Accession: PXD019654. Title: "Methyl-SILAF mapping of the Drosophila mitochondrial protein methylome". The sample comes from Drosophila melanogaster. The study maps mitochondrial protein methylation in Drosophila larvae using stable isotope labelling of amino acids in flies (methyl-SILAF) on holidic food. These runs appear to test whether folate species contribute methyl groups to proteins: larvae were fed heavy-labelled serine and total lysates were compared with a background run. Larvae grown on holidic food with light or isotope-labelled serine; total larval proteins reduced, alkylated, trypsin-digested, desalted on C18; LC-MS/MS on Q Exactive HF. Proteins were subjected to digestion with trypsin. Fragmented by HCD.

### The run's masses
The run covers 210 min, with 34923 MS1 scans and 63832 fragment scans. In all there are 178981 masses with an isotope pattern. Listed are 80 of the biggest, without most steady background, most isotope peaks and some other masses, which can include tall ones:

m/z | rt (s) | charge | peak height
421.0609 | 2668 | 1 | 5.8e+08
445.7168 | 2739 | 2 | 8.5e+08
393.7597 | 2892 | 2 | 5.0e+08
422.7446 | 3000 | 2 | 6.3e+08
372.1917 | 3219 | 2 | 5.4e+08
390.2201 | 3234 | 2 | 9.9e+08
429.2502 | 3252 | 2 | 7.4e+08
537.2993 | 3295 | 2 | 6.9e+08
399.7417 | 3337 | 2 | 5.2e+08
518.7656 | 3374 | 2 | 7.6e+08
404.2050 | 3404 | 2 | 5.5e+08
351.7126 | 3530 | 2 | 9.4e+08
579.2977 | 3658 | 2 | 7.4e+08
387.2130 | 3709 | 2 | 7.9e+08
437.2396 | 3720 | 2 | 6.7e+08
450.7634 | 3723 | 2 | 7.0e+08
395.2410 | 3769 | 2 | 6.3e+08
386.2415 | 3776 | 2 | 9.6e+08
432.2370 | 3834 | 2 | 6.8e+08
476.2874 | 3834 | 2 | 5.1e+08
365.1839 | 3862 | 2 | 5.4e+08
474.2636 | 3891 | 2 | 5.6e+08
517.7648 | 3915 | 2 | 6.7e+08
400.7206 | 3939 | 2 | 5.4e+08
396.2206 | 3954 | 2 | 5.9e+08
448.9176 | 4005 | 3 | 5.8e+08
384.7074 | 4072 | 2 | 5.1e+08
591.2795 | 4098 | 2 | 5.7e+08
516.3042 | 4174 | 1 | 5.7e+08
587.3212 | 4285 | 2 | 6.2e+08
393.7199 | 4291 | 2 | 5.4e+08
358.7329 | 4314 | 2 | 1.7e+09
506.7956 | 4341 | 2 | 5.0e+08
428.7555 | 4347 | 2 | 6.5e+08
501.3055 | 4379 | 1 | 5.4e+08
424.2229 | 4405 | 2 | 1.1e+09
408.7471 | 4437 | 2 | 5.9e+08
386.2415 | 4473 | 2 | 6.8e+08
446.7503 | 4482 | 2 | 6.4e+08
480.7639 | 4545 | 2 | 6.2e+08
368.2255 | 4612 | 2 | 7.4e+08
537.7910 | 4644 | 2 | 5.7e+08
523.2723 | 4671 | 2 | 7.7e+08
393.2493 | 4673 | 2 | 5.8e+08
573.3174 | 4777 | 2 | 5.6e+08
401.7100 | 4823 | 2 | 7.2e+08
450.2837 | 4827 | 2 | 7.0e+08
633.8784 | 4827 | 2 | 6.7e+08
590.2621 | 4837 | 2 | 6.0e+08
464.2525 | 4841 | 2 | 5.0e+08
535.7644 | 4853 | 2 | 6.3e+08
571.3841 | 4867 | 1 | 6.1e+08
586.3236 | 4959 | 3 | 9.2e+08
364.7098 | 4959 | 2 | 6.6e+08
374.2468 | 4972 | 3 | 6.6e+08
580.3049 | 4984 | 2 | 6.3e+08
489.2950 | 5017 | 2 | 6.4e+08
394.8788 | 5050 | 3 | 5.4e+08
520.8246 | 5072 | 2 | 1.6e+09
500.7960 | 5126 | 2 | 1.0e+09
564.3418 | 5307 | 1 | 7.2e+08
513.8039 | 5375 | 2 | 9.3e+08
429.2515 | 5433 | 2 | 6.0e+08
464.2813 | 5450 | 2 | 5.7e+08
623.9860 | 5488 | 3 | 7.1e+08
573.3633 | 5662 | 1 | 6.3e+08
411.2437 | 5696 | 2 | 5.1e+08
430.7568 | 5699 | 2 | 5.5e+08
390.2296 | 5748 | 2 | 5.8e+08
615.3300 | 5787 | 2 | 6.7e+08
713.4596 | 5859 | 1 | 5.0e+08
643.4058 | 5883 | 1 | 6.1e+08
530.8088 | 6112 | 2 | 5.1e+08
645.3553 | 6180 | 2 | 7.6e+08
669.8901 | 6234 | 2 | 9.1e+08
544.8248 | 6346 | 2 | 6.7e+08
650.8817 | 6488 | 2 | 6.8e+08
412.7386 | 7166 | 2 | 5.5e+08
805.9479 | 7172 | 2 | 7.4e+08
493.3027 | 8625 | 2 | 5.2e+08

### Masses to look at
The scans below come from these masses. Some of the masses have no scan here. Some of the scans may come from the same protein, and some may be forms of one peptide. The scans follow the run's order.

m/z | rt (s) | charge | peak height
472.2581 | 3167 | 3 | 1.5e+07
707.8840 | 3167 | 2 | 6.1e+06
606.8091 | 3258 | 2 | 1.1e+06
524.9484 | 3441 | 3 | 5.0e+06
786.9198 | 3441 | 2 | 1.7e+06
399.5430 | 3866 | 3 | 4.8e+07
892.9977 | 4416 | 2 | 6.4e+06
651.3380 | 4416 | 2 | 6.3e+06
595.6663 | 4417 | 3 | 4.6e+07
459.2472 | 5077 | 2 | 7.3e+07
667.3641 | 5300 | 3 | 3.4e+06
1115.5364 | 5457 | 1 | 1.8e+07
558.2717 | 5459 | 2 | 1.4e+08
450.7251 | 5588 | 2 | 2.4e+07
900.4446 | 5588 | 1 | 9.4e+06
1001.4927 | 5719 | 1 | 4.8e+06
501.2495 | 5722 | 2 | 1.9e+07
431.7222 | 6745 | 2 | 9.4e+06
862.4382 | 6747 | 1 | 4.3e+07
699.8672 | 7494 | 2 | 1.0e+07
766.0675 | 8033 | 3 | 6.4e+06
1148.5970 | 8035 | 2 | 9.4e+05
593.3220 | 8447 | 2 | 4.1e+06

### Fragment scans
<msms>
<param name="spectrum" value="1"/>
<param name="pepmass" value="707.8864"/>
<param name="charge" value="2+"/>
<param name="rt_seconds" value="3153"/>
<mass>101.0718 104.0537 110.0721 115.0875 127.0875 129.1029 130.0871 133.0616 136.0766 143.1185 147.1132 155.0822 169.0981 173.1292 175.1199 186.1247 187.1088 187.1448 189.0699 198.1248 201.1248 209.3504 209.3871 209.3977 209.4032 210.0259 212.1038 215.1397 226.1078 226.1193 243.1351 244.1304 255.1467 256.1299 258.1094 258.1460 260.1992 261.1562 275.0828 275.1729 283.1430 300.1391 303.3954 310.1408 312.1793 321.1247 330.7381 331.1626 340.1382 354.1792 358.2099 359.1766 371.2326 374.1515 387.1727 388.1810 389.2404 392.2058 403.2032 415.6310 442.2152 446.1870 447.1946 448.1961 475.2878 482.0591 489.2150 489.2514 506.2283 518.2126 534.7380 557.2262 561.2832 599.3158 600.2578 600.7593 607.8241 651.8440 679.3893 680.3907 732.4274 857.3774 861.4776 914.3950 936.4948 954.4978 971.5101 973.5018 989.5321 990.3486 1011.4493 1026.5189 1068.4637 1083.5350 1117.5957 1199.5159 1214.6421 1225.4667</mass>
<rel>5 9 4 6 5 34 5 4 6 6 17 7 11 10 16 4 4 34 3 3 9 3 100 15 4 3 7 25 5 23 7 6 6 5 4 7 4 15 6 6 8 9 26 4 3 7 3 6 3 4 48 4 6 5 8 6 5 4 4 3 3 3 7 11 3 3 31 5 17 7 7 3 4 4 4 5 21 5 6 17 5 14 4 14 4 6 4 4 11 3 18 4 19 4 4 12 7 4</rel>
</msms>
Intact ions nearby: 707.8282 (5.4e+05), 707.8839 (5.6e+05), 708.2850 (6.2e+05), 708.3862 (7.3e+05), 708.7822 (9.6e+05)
Annotation:
m/z 358.2099: y6-NH3++
m/z 129.1029: y1-H2O+
m/z 607.8241: y10++
m/z 147.1132: y1+
m/z 261.1562: y2+
m/z 989.5321: y8+
m/z 173.1292: a2+
m/z 201.1248: b2+
m/z 1214.6421: y10+
m/z 244.1304: y2-NH3+
m/z 101.0718: Imm-Q
m/z 130.0871: y1-NH3+
m/z 732.4274: y6+
m/z 971.5101: y8-H2O+
m/z 599.3158: y10-NH3++
m/z 1117.5957: y9+
m/z 861.4776: y7+
m/z 475.2878: y4+
Peptide: ISPQQEKETLNK
Assignment confidence: 99%
Close rivals: none

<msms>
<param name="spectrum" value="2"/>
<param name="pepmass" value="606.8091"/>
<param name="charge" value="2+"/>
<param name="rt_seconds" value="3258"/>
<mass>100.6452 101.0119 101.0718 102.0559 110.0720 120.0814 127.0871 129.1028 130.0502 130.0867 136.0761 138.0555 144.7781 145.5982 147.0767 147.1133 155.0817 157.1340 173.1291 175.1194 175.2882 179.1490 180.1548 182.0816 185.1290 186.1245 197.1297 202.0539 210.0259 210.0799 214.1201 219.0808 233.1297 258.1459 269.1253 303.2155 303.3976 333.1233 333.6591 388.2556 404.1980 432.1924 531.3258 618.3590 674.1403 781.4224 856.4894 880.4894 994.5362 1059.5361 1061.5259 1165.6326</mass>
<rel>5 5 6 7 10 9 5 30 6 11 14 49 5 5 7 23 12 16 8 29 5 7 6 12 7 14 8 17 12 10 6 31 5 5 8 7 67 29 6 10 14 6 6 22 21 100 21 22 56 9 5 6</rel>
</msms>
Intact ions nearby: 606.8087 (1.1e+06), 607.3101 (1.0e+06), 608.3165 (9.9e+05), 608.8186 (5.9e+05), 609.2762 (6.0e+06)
Annotation:
m/z 781.4224: y6+
m/z 994.5362: y8+
m/z 219.0808: b2+
m/z 333.1233: b3+
m/z 175.1194: y1+
m/z 880.4894: y7+
m/z 618.3590: y5+
m/z 404.1980: a4+
m/z 136.0761: Imm-Y
m/z 155.0817: b2-CH4SO+
m/z 269.1253: b3-CH4SO+
m/z 303.2155: y2+
m/z 102.0559: Imm-E
m/z 432.1924: b4+
m/z 531.3258: y4+
Peptide: AM(+15.99)NVYSEVKR
Assignment confidence: 99%
Close rivals: none

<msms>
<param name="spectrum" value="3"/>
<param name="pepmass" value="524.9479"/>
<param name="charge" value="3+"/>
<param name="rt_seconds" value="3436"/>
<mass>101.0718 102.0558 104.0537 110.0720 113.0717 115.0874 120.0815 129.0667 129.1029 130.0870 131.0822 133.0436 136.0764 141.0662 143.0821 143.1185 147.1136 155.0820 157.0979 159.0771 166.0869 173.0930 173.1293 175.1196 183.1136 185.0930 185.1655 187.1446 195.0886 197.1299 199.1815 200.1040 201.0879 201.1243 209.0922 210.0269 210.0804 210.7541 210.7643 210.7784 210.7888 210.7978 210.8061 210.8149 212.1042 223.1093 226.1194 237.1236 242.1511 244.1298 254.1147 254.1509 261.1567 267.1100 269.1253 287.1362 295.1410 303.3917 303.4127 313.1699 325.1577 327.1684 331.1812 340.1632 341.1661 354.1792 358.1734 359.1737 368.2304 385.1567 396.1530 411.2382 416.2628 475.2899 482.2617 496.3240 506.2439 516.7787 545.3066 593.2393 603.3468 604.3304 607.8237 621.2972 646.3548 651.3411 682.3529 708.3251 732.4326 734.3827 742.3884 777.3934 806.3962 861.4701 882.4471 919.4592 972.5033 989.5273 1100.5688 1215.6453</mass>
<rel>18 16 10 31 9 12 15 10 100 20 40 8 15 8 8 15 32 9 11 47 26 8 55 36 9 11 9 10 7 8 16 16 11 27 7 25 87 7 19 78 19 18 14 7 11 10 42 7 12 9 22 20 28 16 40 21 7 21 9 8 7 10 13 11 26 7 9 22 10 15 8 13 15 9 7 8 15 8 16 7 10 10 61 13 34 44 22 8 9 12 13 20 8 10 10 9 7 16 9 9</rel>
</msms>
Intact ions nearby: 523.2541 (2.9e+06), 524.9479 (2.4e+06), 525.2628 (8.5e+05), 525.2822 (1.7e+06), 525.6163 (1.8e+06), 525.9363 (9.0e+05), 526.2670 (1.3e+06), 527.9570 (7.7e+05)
Against scan 1, the neutral mass is about 158.06 Da heavier. The peaks in common include that scan's y1+, y2+, y4+, y6+, y7+, y8+ and y10++.
Annotation:
m/z 129.1029: y1-H2O+
m/z 607.8237: y10++
m/z 159.0771: b2+
m/z 651.3411: y11++
m/z 131.0822: y2++
m/z 147.1136: y1+
m/z 261.1567: y2+
m/z 130.0870: y1-NH3+
m/z 254.1509: b3-H2O+
m/z 101.0718: Imm-Q
m/z 989.5273: y8+
m/z 102.0558: Imm-E
m/z 742.3884: y13-H2O++
m/z 604.3304: y5+
m/z 861.4701: y7+
m/z 475.2899: y4+
m/z 244.1298: y2-NH3+
m/z 1100.5688: y9-NH3+
m/z 732.4326: y6+
m/z 141.0662: b2-H2O+
m/z 354.1792: int. PQQ
m/z 972.5033: y8-NH3+
Peptide: ASISPQQEKETLNK
Assignment confidence: 99%
Close rivals: none

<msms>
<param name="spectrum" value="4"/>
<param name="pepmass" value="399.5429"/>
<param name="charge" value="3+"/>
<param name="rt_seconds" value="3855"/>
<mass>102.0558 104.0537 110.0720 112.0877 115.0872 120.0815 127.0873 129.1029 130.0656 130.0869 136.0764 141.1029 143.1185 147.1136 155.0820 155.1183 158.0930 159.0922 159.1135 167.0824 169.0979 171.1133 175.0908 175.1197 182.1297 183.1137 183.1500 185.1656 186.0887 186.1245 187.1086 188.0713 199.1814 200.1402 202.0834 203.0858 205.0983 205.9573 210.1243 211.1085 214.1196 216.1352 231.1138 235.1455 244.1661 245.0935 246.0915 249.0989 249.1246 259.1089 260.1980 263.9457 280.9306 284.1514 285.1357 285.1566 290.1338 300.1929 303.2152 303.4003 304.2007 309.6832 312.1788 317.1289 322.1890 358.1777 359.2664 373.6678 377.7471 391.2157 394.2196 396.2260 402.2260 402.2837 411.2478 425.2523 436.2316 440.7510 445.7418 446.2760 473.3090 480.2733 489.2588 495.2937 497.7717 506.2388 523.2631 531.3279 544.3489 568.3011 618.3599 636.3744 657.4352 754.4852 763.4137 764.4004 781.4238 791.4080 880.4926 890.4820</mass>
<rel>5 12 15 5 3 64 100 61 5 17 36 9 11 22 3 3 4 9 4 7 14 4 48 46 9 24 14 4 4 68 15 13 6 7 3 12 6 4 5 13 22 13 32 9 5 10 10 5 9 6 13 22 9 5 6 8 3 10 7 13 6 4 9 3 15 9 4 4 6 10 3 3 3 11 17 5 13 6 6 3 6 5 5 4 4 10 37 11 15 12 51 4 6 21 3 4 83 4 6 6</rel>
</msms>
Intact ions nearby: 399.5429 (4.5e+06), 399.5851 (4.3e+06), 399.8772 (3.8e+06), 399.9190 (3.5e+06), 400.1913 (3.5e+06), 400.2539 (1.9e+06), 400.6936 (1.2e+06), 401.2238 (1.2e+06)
Relative to scan 2, the neutral mass is about 16.00 Da lighter. The peaks in common include scan 2's y1+, y2+, y4+, y5+, y6+ and y7+. Shifted by that mass: scan 2's b2+ to 203.0858, b3+ to 317.1289.
Annotation:
m/z 781.4238: y6+
m/z 618.3599: y5+
m/z 175.0908: a2+
m/z 175.1197: y1+
m/z 136.0764: Imm-Y
m/z 104.0537: Imm-M
m/z 203.0858: b2+
m/z 402.2837: y3+
m/z 531.3279: y4+
m/z 391.2157: y6++
m/z 303.2152: y2+
m/z 440.7510: y7++
m/z 880.4926: y7+
m/z 112.0877: Imm-R-NH3
m/z 489.2588: y8-NH3++
m/z 102.0558: Imm-E
m/z 309.6832: y5++
m/z 158.0930: y1-NH3+
m/z 497.7717: y8++
m/z 764.4004: y6-NH3+
m/z 763.4137: y6-H2O+
m/z 317.1289: b3+
Peptide: AMNVYSEVKR
Assignment confidence: 99%
Close rivals: none

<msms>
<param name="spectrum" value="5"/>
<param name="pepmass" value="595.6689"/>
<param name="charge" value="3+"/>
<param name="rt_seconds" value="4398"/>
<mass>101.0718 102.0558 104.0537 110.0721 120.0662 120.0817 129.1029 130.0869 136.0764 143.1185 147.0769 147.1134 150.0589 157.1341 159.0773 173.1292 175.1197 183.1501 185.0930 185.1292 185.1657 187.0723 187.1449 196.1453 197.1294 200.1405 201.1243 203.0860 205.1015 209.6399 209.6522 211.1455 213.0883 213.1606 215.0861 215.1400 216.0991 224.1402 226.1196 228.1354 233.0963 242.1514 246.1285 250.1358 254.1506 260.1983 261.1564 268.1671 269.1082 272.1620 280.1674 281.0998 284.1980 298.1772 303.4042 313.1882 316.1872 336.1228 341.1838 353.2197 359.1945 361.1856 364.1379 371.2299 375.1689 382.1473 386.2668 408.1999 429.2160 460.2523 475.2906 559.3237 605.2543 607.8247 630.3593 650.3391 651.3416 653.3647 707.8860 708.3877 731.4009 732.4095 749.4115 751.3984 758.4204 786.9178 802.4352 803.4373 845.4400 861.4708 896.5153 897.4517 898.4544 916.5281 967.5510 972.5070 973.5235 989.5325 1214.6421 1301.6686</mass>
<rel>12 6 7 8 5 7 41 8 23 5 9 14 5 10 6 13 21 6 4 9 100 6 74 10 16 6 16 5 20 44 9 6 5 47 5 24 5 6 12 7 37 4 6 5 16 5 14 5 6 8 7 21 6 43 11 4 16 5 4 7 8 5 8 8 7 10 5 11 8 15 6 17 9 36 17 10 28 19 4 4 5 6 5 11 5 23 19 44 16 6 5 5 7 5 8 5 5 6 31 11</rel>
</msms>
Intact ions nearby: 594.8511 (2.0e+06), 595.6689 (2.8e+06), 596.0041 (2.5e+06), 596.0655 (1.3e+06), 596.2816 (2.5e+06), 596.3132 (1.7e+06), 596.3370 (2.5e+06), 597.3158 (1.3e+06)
Relative to scan 3, this peptide measures about 212.16 Da heavier. Shared peaks include that scan's y1+, y2+, y4+, y7+, y8+, y10++ and y11++. Shifted by that mass: scan 3's b2+ to 371.2299 (b4+ here).
Annotation:
m/z 185.1657: a2+
m/z 213.1606: b2+
m/z 298.1772: int. ISP
m/z 129.1029: y1-H2O+
m/z 607.8247: y10++
m/z 1214.6421: y10+
m/z 651.3416: y11++
m/z 786.9178: y14++
m/z 254.1506: int. LAS-H2O
m/z 261.1564: y2+
m/z 147.1134: y1+
m/z 101.0718: Imm-Q
m/z 1301.6686: y11+
m/z 751.3984: y13++
m/z 371.2299: b4+
m/z 272.1620: int. LAS
m/z 130.0869: y1-NH3+
m/z 359.1945: int. KET
m/z 280.1674: int. ISP-H2O
m/z 353.2197: b4-H2O+
m/z 989.5325: y8+
m/z 475.2906: y4+
m/z 284.1980: b3+
m/z 102.0558: Imm-E
m/z 861.4708: y7+
m/z 972.5070: y8-NH3+
m/z 708.3877: y12++ 13C
m/z 341.1838: int. KET-H2O
m/z 707.8860: y12++
Peptide: VLASISPQQEKETLNK
Assignment confidence: 99%
Close rivals: none

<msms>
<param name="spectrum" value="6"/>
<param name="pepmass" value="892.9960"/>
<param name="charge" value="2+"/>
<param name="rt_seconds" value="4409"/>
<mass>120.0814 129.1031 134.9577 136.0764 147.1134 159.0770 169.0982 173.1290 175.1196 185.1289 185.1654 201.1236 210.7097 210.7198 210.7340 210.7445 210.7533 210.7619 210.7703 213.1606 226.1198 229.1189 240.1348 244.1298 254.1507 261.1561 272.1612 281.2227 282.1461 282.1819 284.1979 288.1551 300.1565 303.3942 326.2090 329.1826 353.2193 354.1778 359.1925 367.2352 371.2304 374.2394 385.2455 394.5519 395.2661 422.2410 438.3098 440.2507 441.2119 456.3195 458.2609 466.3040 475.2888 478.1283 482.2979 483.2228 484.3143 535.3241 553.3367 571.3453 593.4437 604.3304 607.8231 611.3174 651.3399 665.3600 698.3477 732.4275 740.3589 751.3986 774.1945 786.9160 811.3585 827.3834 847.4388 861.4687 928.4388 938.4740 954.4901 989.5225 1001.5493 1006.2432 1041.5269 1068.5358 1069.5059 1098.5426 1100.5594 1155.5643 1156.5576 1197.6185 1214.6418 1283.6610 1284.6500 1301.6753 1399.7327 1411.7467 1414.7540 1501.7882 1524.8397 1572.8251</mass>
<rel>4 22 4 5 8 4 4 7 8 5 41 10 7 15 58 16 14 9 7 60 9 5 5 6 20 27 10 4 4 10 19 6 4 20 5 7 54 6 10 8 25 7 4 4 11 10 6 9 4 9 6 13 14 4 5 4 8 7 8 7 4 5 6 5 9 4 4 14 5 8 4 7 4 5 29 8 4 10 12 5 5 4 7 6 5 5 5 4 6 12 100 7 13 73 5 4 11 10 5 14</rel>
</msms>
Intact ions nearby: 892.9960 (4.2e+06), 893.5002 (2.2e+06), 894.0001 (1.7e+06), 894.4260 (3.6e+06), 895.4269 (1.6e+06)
The same neutral mass as scan 5, at another charge and at about the same time. The peaks in common include that scan's y7+, y8+, y10+, y10++, y11+, y11++, y13++ and y14++.
Annotation:
m/z 1214.6418: y10+
m/z 1301.6753: y11+
m/z 213.1606: b2+
m/z 353.2193: b4-H2O+
m/z 185.1654: a2+
m/z 261.1561: y2+
m/z 371.2304: b4+
m/z 129.1031: y1-H2O+
m/z 254.1507: int. LAS-H2O
m/z 284.1979: b3+
m/z 1572.8251: y14+
m/z 475.2888: y4+
m/z 732.4275: y6+
m/z 466.3040: b5-H2O+
m/z 1284.6500: y11-NH3+
m/z 1197.6185: y10-NH3+
m/z 1414.7540: y12+
m/z 1501.7882: y13+
m/z 359.1925: int. KET
m/z 272.1612: int. LAS
m/z 201.1236: int. SI
m/z 651.3399: y11++
m/z 226.1198: int. PQ
m/z 456.3195: a5+
m/z 751.3986: y13++
m/z 147.1134: y1+
m/z 484.3143: b5+
m/z 553.3367: b6-H2O+
m/z 861.4687: y7+
m/z 786.9160: y14++
m/z 329.1826: int. TLN
m/z 374.2394: y3+
m/z 571.3453: b6+
m/z 1283.6610: y11-H2O+
m/z 173.1290: int. SI-CO
m/z 458.2609: y4-NH3+
m/z 244.1298: y2-NH3+
m/z 354.1778: int. PQQ
m/z 607.8231: y10++
m/z 288.1551: int. SIS
m/z 989.5225: y8+
m/z 604.3304: y5+
m/z 185.1289: int. LA
m/z 740.3589: int. PQQEKE
m/z 611.3174: int. PQQEK
m/z 1100.5594: y9-NH3+
m/z 1524.8397: b14+
m/z 1411.7467: b13+
m/z 385.2455: int. LASI
m/z 483.2228: int. PQQE
m/z 159.0770: int. AS
m/z 441.2119: int. SPQQ
Peptide: VLASISPQQEKETLNK
Assignment confidence: 99%
Close rivals: none

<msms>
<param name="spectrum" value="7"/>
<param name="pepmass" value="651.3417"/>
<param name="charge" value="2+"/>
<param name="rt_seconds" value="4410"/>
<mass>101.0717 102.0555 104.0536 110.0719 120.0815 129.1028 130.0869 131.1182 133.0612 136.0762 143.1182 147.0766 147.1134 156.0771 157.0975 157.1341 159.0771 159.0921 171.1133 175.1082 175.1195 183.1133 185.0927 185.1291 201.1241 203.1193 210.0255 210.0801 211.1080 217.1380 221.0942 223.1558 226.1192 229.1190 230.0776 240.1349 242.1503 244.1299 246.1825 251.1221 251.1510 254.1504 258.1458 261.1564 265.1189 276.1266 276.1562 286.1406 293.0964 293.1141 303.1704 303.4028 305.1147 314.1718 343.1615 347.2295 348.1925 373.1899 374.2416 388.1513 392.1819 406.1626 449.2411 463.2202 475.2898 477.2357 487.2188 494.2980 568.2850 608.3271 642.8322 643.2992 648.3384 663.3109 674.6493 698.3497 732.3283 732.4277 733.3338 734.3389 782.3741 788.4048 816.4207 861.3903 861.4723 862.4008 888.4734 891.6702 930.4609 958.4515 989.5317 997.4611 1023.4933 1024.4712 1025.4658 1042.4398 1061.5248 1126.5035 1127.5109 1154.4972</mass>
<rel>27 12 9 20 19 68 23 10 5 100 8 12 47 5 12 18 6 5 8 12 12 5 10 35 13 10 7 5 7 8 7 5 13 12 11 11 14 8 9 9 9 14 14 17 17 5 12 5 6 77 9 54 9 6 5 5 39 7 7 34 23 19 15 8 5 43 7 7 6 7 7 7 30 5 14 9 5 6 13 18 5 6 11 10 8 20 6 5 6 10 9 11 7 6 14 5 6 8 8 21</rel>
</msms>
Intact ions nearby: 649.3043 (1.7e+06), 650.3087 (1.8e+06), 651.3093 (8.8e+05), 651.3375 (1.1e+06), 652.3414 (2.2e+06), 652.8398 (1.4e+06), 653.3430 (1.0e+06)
Compared with scan 1, this peptide measures about 113.09 Da lighter. The peaks in common include scan 1's y1+, y2+, y4+, y6+, y7+ and y8+.
Annotation:
m/z 129.1028: y1-H2O+
m/z 147.1134: y1+
m/z 101.0717: Imm-Q
m/z 130.0869: y1-NH3+
m/z 261.1564: y2+
m/z 157.0975: a2+
m/z 102.0555: Imm-E
m/z 185.0927: b2+
m/z 698.3497: b6+
m/z 989.5317: y8+
m/z 861.4723: y7+
m/z 244.1299: y2-NH3+
m/z 374.2416: y3+
m/z 642.8322: prec-NH3++
m/z 732.4277: y6+
m/z 475.2898: y4+
Peptide: SPQQEKETLNK
Assignment confidence: 90%
Close rivals: none

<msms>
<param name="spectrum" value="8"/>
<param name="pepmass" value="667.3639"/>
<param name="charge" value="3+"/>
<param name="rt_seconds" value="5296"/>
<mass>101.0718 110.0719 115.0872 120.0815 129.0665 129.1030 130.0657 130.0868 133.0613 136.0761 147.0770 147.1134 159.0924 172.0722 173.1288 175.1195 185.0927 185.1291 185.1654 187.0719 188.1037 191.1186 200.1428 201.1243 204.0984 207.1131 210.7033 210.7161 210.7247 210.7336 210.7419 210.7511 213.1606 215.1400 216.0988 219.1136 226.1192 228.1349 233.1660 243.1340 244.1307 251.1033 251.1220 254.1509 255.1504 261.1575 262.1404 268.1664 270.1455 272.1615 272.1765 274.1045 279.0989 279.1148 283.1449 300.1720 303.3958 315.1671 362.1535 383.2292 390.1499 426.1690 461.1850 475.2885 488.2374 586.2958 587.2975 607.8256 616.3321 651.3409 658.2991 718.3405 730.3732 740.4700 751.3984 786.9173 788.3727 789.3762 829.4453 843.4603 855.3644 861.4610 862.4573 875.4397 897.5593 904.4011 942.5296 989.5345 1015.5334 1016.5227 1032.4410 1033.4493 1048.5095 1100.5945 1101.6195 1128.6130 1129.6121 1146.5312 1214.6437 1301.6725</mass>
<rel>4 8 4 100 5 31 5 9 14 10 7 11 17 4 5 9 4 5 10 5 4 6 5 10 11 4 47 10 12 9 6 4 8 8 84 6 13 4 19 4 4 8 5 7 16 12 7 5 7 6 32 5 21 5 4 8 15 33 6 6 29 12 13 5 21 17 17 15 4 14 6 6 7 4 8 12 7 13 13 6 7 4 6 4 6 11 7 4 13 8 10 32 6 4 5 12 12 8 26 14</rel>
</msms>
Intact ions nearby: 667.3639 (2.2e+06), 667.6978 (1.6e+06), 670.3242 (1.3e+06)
Against scan 5, this peptide measures about 215.08 Da heavier. Recurring here: scan 5's y4+, y8+, y10+, y10++, y11+, y11++, y13++ and y14++.
Annotation:
m/z 216.0988: b2+
m/z 315.1671: b3+
m/z 129.1030: y1-H2O+
m/z 1214.6437: y10+
m/z 488.2374: int. EKET
m/z 607.8256: y10++
m/z 1301.6725: y11+
m/z 651.3409: y11++
m/z 261.1575: y2+
m/z 786.9173: y14++
m/z 147.1134: y1+
m/z 130.0868: y1-NH3+
m/z 751.3984: y13++
m/z 254.1509: int. LAS-H2O
m/z 843.4603: y15++
m/z 272.1615: int. LAS
m/z 475.2885: y4+
m/z 101.0718: Imm-Q
m/z 244.1307: y2-NH3+
m/z 989.5345: y8+
m/z 188.1037: a2+
Peptide: TNVLASISPQQEKETLNK
Assignment confidence: 99%
Close rivals: none

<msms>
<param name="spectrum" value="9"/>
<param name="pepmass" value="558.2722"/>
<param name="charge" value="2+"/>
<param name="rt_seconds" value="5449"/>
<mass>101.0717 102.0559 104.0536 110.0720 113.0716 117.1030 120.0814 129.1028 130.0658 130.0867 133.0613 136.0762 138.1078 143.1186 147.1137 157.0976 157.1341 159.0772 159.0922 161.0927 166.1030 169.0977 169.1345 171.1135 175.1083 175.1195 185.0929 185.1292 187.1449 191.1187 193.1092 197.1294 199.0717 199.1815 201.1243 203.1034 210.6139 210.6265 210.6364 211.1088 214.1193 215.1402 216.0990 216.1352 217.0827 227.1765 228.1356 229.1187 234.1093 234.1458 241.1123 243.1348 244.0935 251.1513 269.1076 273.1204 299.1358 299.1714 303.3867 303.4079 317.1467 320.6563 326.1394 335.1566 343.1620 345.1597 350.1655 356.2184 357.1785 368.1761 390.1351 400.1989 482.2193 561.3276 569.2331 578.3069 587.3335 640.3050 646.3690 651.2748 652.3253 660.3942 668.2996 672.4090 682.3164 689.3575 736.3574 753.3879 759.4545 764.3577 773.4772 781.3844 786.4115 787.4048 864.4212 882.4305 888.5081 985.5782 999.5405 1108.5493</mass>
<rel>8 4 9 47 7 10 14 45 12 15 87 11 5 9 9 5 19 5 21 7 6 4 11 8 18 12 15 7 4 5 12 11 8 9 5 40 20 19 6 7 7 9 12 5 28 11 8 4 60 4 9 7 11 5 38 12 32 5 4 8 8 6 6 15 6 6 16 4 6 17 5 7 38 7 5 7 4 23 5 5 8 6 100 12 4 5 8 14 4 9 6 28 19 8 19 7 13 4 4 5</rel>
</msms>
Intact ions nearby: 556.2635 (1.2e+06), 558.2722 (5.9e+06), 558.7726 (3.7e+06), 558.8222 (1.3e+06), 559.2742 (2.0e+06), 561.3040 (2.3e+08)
Annotation:
m/z 668.2996: b5+
m/z 133.0613: y1+
m/z 234.1093: y2+
m/z 110.0720: Imm-H
m/z 203.1034: int. TT
m/z 269.1076: b2+
m/z 482.2193: b4+
m/z 217.0827: y2-NH3+
m/z 781.3844: b6+
m/z 640.3050: a5+
m/z 159.0922: Imm-W
m/z 864.4212: b7-H2O+
m/z 175.1083: int. TT-CO
m/z 368.1761: b3+
m/z 350.1655: b3-H2O+
m/z 185.0929: int. TT-H2O
m/z 335.1566: y3+
m/z 753.3879: a6+
m/z 216.0990: y2-H2O+
m/z 197.1294: int. IT-H2O
m/z 215.1402: int. IT
m/z 241.1123: a2+
m/z 764.3577: b6-NH3+
m/z 104.0536: Imm-M
m/z 317.1467: y3-H2O+
m/z 214.1193: int. VN
m/z 882.4305: b7+
m/z 400.1989: int. VNW
m/z 345.1597: int. MVN
m/z 326.1394: b5-NH3++
m/z 651.2748: b5-NH3+
m/z 187.1449: int. IT-CO
Peptide: HMVNWITTN
Assignment confidence: 99%
Close rivals: none

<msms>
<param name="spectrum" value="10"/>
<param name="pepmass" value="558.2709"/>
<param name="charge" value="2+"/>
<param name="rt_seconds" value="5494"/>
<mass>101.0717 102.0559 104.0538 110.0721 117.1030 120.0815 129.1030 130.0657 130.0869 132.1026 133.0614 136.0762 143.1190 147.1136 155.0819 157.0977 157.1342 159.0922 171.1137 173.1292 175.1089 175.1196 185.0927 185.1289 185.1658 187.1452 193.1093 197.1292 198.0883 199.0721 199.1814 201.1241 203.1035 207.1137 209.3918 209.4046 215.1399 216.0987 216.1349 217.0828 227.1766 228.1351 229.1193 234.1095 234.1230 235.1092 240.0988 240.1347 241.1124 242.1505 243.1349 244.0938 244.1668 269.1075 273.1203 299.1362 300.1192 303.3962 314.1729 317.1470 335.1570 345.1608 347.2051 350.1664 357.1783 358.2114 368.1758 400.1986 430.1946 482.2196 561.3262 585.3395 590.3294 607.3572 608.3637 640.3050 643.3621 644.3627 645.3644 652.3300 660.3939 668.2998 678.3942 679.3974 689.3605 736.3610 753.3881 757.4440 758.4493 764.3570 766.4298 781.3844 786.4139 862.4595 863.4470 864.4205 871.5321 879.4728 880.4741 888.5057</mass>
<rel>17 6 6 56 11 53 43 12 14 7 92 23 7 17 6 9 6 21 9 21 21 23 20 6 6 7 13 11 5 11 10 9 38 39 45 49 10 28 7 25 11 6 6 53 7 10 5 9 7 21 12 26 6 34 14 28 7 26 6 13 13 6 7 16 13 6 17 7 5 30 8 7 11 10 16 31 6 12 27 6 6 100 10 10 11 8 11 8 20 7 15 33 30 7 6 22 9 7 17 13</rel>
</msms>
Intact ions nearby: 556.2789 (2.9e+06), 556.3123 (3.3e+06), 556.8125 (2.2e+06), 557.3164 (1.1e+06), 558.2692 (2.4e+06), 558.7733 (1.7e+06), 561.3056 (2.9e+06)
Same precursor as scan 9. Shared peaks include scan 9's b2+, b3+, b4+, b5+, b6+, y1+, y2+ and y3+.
Annotation:
m/z 668.2998: b5+
m/z 133.0614: y1+
m/z 110.0721: Imm-H
m/z 234.1095: y2+
m/z 269.1075: b2+
m/z 781.3844: b6+
m/z 640.3050: a5+
m/z 482.2196: b4+
m/z 216.0987: y2-H2O+
m/z 217.0828: y2-NH3+
m/z 864.4205: b7-H2O+
m/z 159.0922: Imm-W
m/z 368.1758: b3+
m/z 350.1664: b3-H2O+
m/z 317.1470: y3-H2O+
m/z 335.1570: y3+
m/z 753.3881: a6+
m/z 241.1124: a2+
m/z 764.3570: b6-NH3+
m/z 400.1986: int. VNW
m/z 104.0538: Imm-M
m/z 345.1608: int. MVN
Peptide: HMVNWITTN
Assignment confidence: 99%
Close rivals: none

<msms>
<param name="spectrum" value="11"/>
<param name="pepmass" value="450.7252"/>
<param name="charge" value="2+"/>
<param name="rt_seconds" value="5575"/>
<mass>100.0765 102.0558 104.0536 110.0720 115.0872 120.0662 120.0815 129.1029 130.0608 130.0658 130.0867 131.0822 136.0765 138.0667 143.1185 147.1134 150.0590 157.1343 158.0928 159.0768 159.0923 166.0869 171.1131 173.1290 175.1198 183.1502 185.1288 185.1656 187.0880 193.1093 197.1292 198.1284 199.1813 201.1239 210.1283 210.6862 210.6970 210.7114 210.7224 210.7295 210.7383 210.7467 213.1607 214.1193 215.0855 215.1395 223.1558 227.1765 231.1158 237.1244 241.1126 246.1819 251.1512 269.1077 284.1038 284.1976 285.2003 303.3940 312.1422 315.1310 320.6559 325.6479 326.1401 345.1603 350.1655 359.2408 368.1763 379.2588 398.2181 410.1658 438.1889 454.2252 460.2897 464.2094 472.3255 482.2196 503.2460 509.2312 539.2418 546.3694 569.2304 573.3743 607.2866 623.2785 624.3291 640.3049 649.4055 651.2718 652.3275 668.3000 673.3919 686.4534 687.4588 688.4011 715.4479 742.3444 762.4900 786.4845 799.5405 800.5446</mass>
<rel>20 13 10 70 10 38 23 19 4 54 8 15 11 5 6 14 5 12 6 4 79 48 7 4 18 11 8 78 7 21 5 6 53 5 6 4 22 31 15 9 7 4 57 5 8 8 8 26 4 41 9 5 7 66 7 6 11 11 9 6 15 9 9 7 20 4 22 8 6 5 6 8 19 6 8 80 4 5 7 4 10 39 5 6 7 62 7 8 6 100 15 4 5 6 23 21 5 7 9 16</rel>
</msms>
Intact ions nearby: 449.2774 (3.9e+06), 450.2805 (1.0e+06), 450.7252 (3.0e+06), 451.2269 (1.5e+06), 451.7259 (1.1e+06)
Against scan 10, the neutral mass is about 215.09 Da lighter. Shared peaks include that scan's b2+, b3+, b4+ and b5+. Moved by the same mass: scan 10's y3+ to 120.0662 (y1+ here).
Annotation:
m/z 668.3000: b5+
m/z 482.2196: b4+
m/z 159.0923: Imm-W
m/z 110.0720: Imm-H
m/z 269.1077: b2+
m/z 640.3049: a5+
m/z 120.0662: y1+
m/z 368.1763: b3+
m/z 350.1655: b3-H2O+
m/z 102.0558: y1-H2O+
m/z 104.0536: Imm-M
m/z 241.1126: a2+
m/z 325.6479: b5-H2O++
m/z 326.1401: b5-NH3++
m/z 651.2718: b5-NH3+
m/z 215.1395: y2-H2O+
m/z 454.2252: a4+
m/z 345.1603: int. MVN
m/z 464.2094: b4-H2O+
Peptide: HMVNWIT
Assignment confidence: 95%
Close rivals: none

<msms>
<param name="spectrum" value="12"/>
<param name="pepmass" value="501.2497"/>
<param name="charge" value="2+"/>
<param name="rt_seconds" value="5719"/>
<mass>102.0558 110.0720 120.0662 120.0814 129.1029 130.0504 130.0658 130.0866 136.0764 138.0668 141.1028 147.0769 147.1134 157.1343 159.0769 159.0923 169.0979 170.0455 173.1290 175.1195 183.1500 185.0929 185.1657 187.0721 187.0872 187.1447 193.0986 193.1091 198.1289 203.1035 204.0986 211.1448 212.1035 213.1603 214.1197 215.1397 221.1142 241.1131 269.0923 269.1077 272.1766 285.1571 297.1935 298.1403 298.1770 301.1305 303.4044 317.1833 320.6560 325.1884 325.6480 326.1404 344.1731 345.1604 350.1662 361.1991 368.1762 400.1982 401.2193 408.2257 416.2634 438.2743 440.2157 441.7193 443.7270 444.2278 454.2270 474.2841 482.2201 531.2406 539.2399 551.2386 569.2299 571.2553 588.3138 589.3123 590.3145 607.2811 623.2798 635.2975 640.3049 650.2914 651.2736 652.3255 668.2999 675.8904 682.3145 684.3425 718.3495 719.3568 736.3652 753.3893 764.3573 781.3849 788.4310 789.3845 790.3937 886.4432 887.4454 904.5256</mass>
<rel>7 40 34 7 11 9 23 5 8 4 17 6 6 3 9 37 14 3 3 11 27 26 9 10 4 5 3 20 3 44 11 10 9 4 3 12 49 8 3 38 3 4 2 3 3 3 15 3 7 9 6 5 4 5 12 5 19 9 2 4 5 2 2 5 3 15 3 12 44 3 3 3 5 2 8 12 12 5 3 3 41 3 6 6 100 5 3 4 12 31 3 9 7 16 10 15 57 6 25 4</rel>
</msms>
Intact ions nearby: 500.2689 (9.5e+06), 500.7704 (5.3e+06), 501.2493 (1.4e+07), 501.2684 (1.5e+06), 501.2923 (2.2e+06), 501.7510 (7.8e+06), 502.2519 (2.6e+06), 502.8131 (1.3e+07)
Against scan 11, the neutral mass is about 101.05 Da heavier. Recurring here: scan 11's b2+, b3+, b4+, b5+ and y1+.
Annotation:
m/z 668.2999: b5+
m/z 221.1142: y2+
m/z 203.1035: y2-H2O+
m/z 482.2201: b4+
m/z 640.3049: a5+
m/z 110.0720: Imm-H
m/z 269.1077: b2+
m/z 159.0923: Imm-W
m/z 120.0662: y1+
m/z 368.1762: b3+
m/z 781.3849: b6+
m/z 350.1662: b3-H2O+
m/z 215.1397: int. IT
m/z 400.1982: int. VNW
m/z 753.3893: a6+
m/z 241.1131: a2+
m/z 102.0558: y1-H2O+
m/z 764.3573: b6-NH3+
m/z 325.6480: b5-H2O++
m/z 651.2736: b5-NH3+
m/z 326.1404: b5-NH3++
m/z 187.1447: int. IT-CO
m/z 345.1604: int. MVN
m/z 441.7193: b7++
m/z 454.2270: a4+
m/z 214.1197: int. VN
m/z 531.2406: int. MVNW
m/z 650.2914: b5-H2O+
m/z 301.1305: int. NW
m/z 401.2193: int. WIT
Peptide: HMVNWITT
Assignment confidence: 99%
Close rivals: none

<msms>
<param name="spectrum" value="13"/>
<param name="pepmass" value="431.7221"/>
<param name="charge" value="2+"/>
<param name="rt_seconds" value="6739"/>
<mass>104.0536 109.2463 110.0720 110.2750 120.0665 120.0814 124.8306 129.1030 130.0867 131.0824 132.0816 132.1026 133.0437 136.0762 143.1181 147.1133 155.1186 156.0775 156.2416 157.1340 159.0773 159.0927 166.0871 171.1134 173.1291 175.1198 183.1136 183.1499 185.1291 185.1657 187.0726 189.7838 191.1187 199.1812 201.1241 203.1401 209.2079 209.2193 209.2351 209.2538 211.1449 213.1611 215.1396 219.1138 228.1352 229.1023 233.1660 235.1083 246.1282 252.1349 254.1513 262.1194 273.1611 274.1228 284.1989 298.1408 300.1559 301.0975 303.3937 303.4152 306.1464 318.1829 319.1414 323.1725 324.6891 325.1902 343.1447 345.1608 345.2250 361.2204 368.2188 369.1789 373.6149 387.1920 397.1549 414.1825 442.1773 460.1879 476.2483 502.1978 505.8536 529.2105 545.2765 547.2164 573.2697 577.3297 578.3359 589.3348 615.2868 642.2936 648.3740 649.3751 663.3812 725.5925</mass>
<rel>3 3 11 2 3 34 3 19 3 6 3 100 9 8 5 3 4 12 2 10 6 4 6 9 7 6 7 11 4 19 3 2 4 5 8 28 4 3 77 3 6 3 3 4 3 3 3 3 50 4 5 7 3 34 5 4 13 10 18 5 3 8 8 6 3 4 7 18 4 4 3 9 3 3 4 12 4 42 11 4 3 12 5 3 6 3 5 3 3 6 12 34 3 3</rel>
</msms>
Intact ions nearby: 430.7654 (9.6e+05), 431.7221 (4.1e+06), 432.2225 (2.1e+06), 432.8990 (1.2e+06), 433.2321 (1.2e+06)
Annotation:
m/z 132.1026: y1+
m/z 246.1282: a2+
m/z 460.1879: b4+
m/z 274.1228: b2+
m/z 203.1401: y2+
m/z 345.1608: b3+
m/z 300.1559: int. IAD
m/z 133.0437: a1+
m/z 642.2936: b6-H2O+
m/z 573.2697: b5+
m/z 545.2765: a5+
m/z 442.1773: b4-H2O+
m/z 185.1291: y2-H2O+
m/z 387.1920: int. ADLS
Peptide: C(+57.02)IADLSAL
Assignment confidence: 99%
Close rivals: none

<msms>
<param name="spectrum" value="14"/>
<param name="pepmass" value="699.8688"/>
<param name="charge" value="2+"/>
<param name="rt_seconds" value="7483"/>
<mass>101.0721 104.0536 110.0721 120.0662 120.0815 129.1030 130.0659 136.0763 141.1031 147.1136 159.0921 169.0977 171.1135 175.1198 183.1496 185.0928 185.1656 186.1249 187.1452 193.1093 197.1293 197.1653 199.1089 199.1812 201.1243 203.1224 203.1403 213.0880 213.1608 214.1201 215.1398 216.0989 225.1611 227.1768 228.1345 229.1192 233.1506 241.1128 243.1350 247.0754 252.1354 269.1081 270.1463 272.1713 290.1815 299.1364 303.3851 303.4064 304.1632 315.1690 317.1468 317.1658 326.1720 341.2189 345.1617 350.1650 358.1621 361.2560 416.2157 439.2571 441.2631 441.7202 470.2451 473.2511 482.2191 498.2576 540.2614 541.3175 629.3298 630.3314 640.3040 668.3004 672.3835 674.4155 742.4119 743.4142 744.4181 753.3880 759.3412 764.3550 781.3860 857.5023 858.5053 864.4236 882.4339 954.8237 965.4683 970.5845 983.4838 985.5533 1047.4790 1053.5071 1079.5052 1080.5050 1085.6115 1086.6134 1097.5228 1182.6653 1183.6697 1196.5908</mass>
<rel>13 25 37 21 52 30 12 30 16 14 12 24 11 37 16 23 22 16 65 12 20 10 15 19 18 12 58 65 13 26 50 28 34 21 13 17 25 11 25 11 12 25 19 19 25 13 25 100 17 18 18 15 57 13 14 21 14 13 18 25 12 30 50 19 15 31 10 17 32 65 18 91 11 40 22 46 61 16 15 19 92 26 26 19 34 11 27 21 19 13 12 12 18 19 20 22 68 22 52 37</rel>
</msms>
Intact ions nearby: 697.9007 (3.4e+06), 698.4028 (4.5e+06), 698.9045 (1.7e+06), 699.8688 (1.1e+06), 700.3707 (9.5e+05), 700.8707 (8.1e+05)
Relative to scan 9, this peptide measures about 283.19 Da heavier. The peaks in common include that scan's b2+, b4+, b5+, b6+ and b7+.
Annotation:
m/z 781.3860: b6+
m/z 668.3004: b5+
m/z 1097.5228: b9+
m/z 203.1403: y2+
m/z 110.0721: Imm-H
m/z 1196.5908: b10+
m/z 882.4339: b7+
m/z 441.7202: b7++
m/z 965.4683: b8-H2O+
m/z 269.1081: b2+
m/z 104.0536: Imm-M
m/z 350.1650: b3-H2O+
m/z 764.3550: b6-NH3+
m/z 1080.5050: b9-NH3+
m/z 983.4838: b8+
m/z 864.4236: b7-H2O+
m/z 416.2157: int. TTNV
m/z 317.1468: int. TTN
m/z 640.3040: a5+
m/z 315.1690: int. TNV
m/z 1079.5052: b9-H2O+
m/z 753.3880: a6+
m/z 482.2191: b4+
m/z 345.1617: int. MVN
m/z 299.1364: int. TTN-H2O
m/z 159.0921: Imm-W
m/z 241.1128: a2+
m/z 540.2614: b9-H2O++
Peptide: HMVNWITTNVLA
Assignment confidence: 99%
Close rivals: none

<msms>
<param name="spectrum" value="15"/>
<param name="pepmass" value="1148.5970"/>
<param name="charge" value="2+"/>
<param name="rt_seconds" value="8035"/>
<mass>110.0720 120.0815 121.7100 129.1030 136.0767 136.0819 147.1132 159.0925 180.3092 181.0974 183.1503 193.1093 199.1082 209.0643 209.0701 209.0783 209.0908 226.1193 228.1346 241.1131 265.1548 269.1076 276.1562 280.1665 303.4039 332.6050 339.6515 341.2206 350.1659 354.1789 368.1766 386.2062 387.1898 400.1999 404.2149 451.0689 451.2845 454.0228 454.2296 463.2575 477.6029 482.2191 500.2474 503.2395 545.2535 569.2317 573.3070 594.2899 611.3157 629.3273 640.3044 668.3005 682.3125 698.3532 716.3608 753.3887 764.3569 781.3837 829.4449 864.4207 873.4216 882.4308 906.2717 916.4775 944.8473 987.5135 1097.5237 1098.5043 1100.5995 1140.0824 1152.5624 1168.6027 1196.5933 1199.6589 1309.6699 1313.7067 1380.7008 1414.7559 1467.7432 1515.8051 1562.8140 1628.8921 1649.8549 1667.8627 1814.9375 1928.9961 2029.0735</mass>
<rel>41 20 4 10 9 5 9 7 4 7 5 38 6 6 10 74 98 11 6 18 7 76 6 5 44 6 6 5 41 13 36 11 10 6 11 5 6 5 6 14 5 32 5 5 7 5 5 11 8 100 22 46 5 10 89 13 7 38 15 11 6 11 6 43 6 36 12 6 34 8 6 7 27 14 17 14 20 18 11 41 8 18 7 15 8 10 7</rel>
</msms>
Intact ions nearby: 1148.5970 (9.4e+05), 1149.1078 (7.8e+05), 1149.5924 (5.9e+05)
Against scan 14, this peptide measures about 897.46 Da heavier. Recurring here: that scan's b2+, b4+, b5+, b6+, b7+, b9+ and b10+. Moved by the same mass: scan 14's y2+ to 1100.5995 (y10+ here).
Annotation:
m/z 629.3273: y5+
m/z 716.3608: y6+
m/z 269.1076: b2+
m/z 668.3005: b5+
m/z 916.4775: y8+
m/z 1515.8051: y14+
m/z 350.1659: b3-H2O+
m/z 110.0720: Imm-H
m/z 781.3837: b6+
m/z 368.1766: b3+
m/z 987.5135: y9+
m/z 1100.5995: y10+
m/z 482.2191: b4+
m/z 1196.5933: b10+
m/z 640.3044: a5+
m/z 241.1131: a2+
m/z 1628.8921: y15+
m/z 1414.7559: y13+
m/z 1309.6699: b11+
m/z 1667.8627: b15+
m/z 829.4449: y7+
m/z 1199.6589: y11+
m/z 1313.7067: y12+
m/z 753.3887: a6+
m/z 354.1789: int. PQQ
m/z 1097.5237: b9+
m/z 864.4207: b7-H2O+
m/z 882.4308: b7+
m/z 386.2062: y3-H2O+
m/z 1467.7432: b13+
m/z 404.2149: y3+
m/z 226.1193: int. PQ
m/z 387.1898: y3-NH3+
m/z 129.1030: y1-H2O+
m/z 698.3532: y6-H2O+
m/z 147.1132: y1+
m/z 1562.8140: b14-H2O+
m/z 611.3157: y5-H2O+
m/z 1140.0824: prec-NH3++
m/z 764.3569: b6-NH3+
m/z 1649.8549: b15-H2O+
m/z 1168.6027: a10+
m/z 159.0925: Imm-W
m/z 400.1999: int. VNW
m/z 276.1562: y2+
Peptide: HMVNWITTNVLASISPQQEK
Assignment confidence: 99%
Close rivals: none

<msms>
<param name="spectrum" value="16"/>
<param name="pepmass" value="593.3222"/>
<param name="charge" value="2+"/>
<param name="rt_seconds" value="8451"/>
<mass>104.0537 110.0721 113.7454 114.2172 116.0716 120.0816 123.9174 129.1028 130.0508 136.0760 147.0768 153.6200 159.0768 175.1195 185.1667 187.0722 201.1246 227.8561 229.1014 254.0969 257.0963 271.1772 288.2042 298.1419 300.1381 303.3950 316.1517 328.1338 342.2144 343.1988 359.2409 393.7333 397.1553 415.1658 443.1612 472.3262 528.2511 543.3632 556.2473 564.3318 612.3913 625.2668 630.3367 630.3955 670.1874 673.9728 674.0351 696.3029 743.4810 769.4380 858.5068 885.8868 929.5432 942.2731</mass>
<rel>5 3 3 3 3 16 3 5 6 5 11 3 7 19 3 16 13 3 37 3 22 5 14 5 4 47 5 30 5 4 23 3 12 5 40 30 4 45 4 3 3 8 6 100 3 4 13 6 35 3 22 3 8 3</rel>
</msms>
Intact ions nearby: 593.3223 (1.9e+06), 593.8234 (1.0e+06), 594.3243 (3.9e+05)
Annotation:
m/z 630.3955: y6+
m/z 543.3632: y5+
m/z 443.1612: b4+
m/z 229.1014: a2+
m/z 743.4810: y7+
m/z 328.1338: b3+
m/z 472.3262: y4+
m/z 359.2409: y3+
m/z 858.5068: y8+
m/z 257.0963: b2+
m/z 175.1195: y1+
m/z 187.0722: int. AD
m/z 288.2042: y2+
m/z 201.1246: int. LS
m/z 929.5432: y9+
m/z 625.2668: b6-H2O+
m/z 159.0768: int. SA
m/z 696.3029: b7-H2O+
m/z 415.1658: a4+
m/z 342.2144: y3-NH3+
m/z 298.1419: int. DLS-H2O
m/z 271.1772: y2-NH3+
m/z 316.1517: int. DLS
m/z 528.2511: a5+
m/z 300.1381: a3+
m/z 556.2473: b5+
m/z 343.1988: int. SALA
m/z 612.3913: y6-H2O+
Peptide: C(+39.99)IADLSALALR
Assignment confidence: 75%
Close rivals: anything else (25%)

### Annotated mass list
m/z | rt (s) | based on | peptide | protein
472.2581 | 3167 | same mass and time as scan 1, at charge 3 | ISPQQEKETLNK | ATPsynB
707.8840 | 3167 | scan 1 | ISPQQEKETLNK | ATPsynB
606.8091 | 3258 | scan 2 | AM(+15.99)NVYSEVKR | ATPsynB
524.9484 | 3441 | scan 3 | ASISPQQEKETLNK | ATPsynB
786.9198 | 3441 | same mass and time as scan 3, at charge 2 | ASISPQQEKETLNK | ATPsynB
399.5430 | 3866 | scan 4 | AMNVYSEVKR | ATPsynB
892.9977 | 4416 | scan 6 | VLASISPQQEKETLNK | ATPsynB
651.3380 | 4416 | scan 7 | SPQQEKETLNK | ATPsynB
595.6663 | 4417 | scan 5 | VLASISPQQEKETLNK | ATPsynB
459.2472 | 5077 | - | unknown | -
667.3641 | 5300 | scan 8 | TNVLASISPQQEKETLNK | ATPsynB
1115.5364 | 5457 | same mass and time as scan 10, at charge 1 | HMVNWITTN | ATPsynB
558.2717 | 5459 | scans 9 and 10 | HMVNWITTN | ATPsynB
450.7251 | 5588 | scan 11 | HMVNWIT | ATPsynB
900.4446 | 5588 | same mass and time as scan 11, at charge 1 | HMVNWIT | ATPsynB
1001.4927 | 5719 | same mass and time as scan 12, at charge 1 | HMVNWITT | ATPsynB
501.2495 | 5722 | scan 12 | HMVNWITT | ATPsynB
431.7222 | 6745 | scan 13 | C(+57.02)IADLSAL | ATPsynB
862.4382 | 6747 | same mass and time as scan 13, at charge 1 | C(+57.02)IADLSAL | ATPsynB
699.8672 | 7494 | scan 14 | HMVNWITTNVLA | ATPsynB
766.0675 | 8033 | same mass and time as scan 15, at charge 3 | HMVNWITTNVLASISPQQEK | ATPsynB
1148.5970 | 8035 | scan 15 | HMVNWITTNVLASISPQQEK | ATPsynB
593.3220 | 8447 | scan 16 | C(+39.99)IADLSALALR (uncertain) | ATPsynB, if the peptide is right

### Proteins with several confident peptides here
- Scans 1, 2, 3, 4, 5, 6, 7, 8, 9, 10, 11, 12, 13, 14 and 15: 12 peptides of ATP synthase subunit b, mitochondrial (ATPsynB, Q94516). These scans cover residues 176-185 and 204-236 of its 243 residues. Scan 16 may belong here too.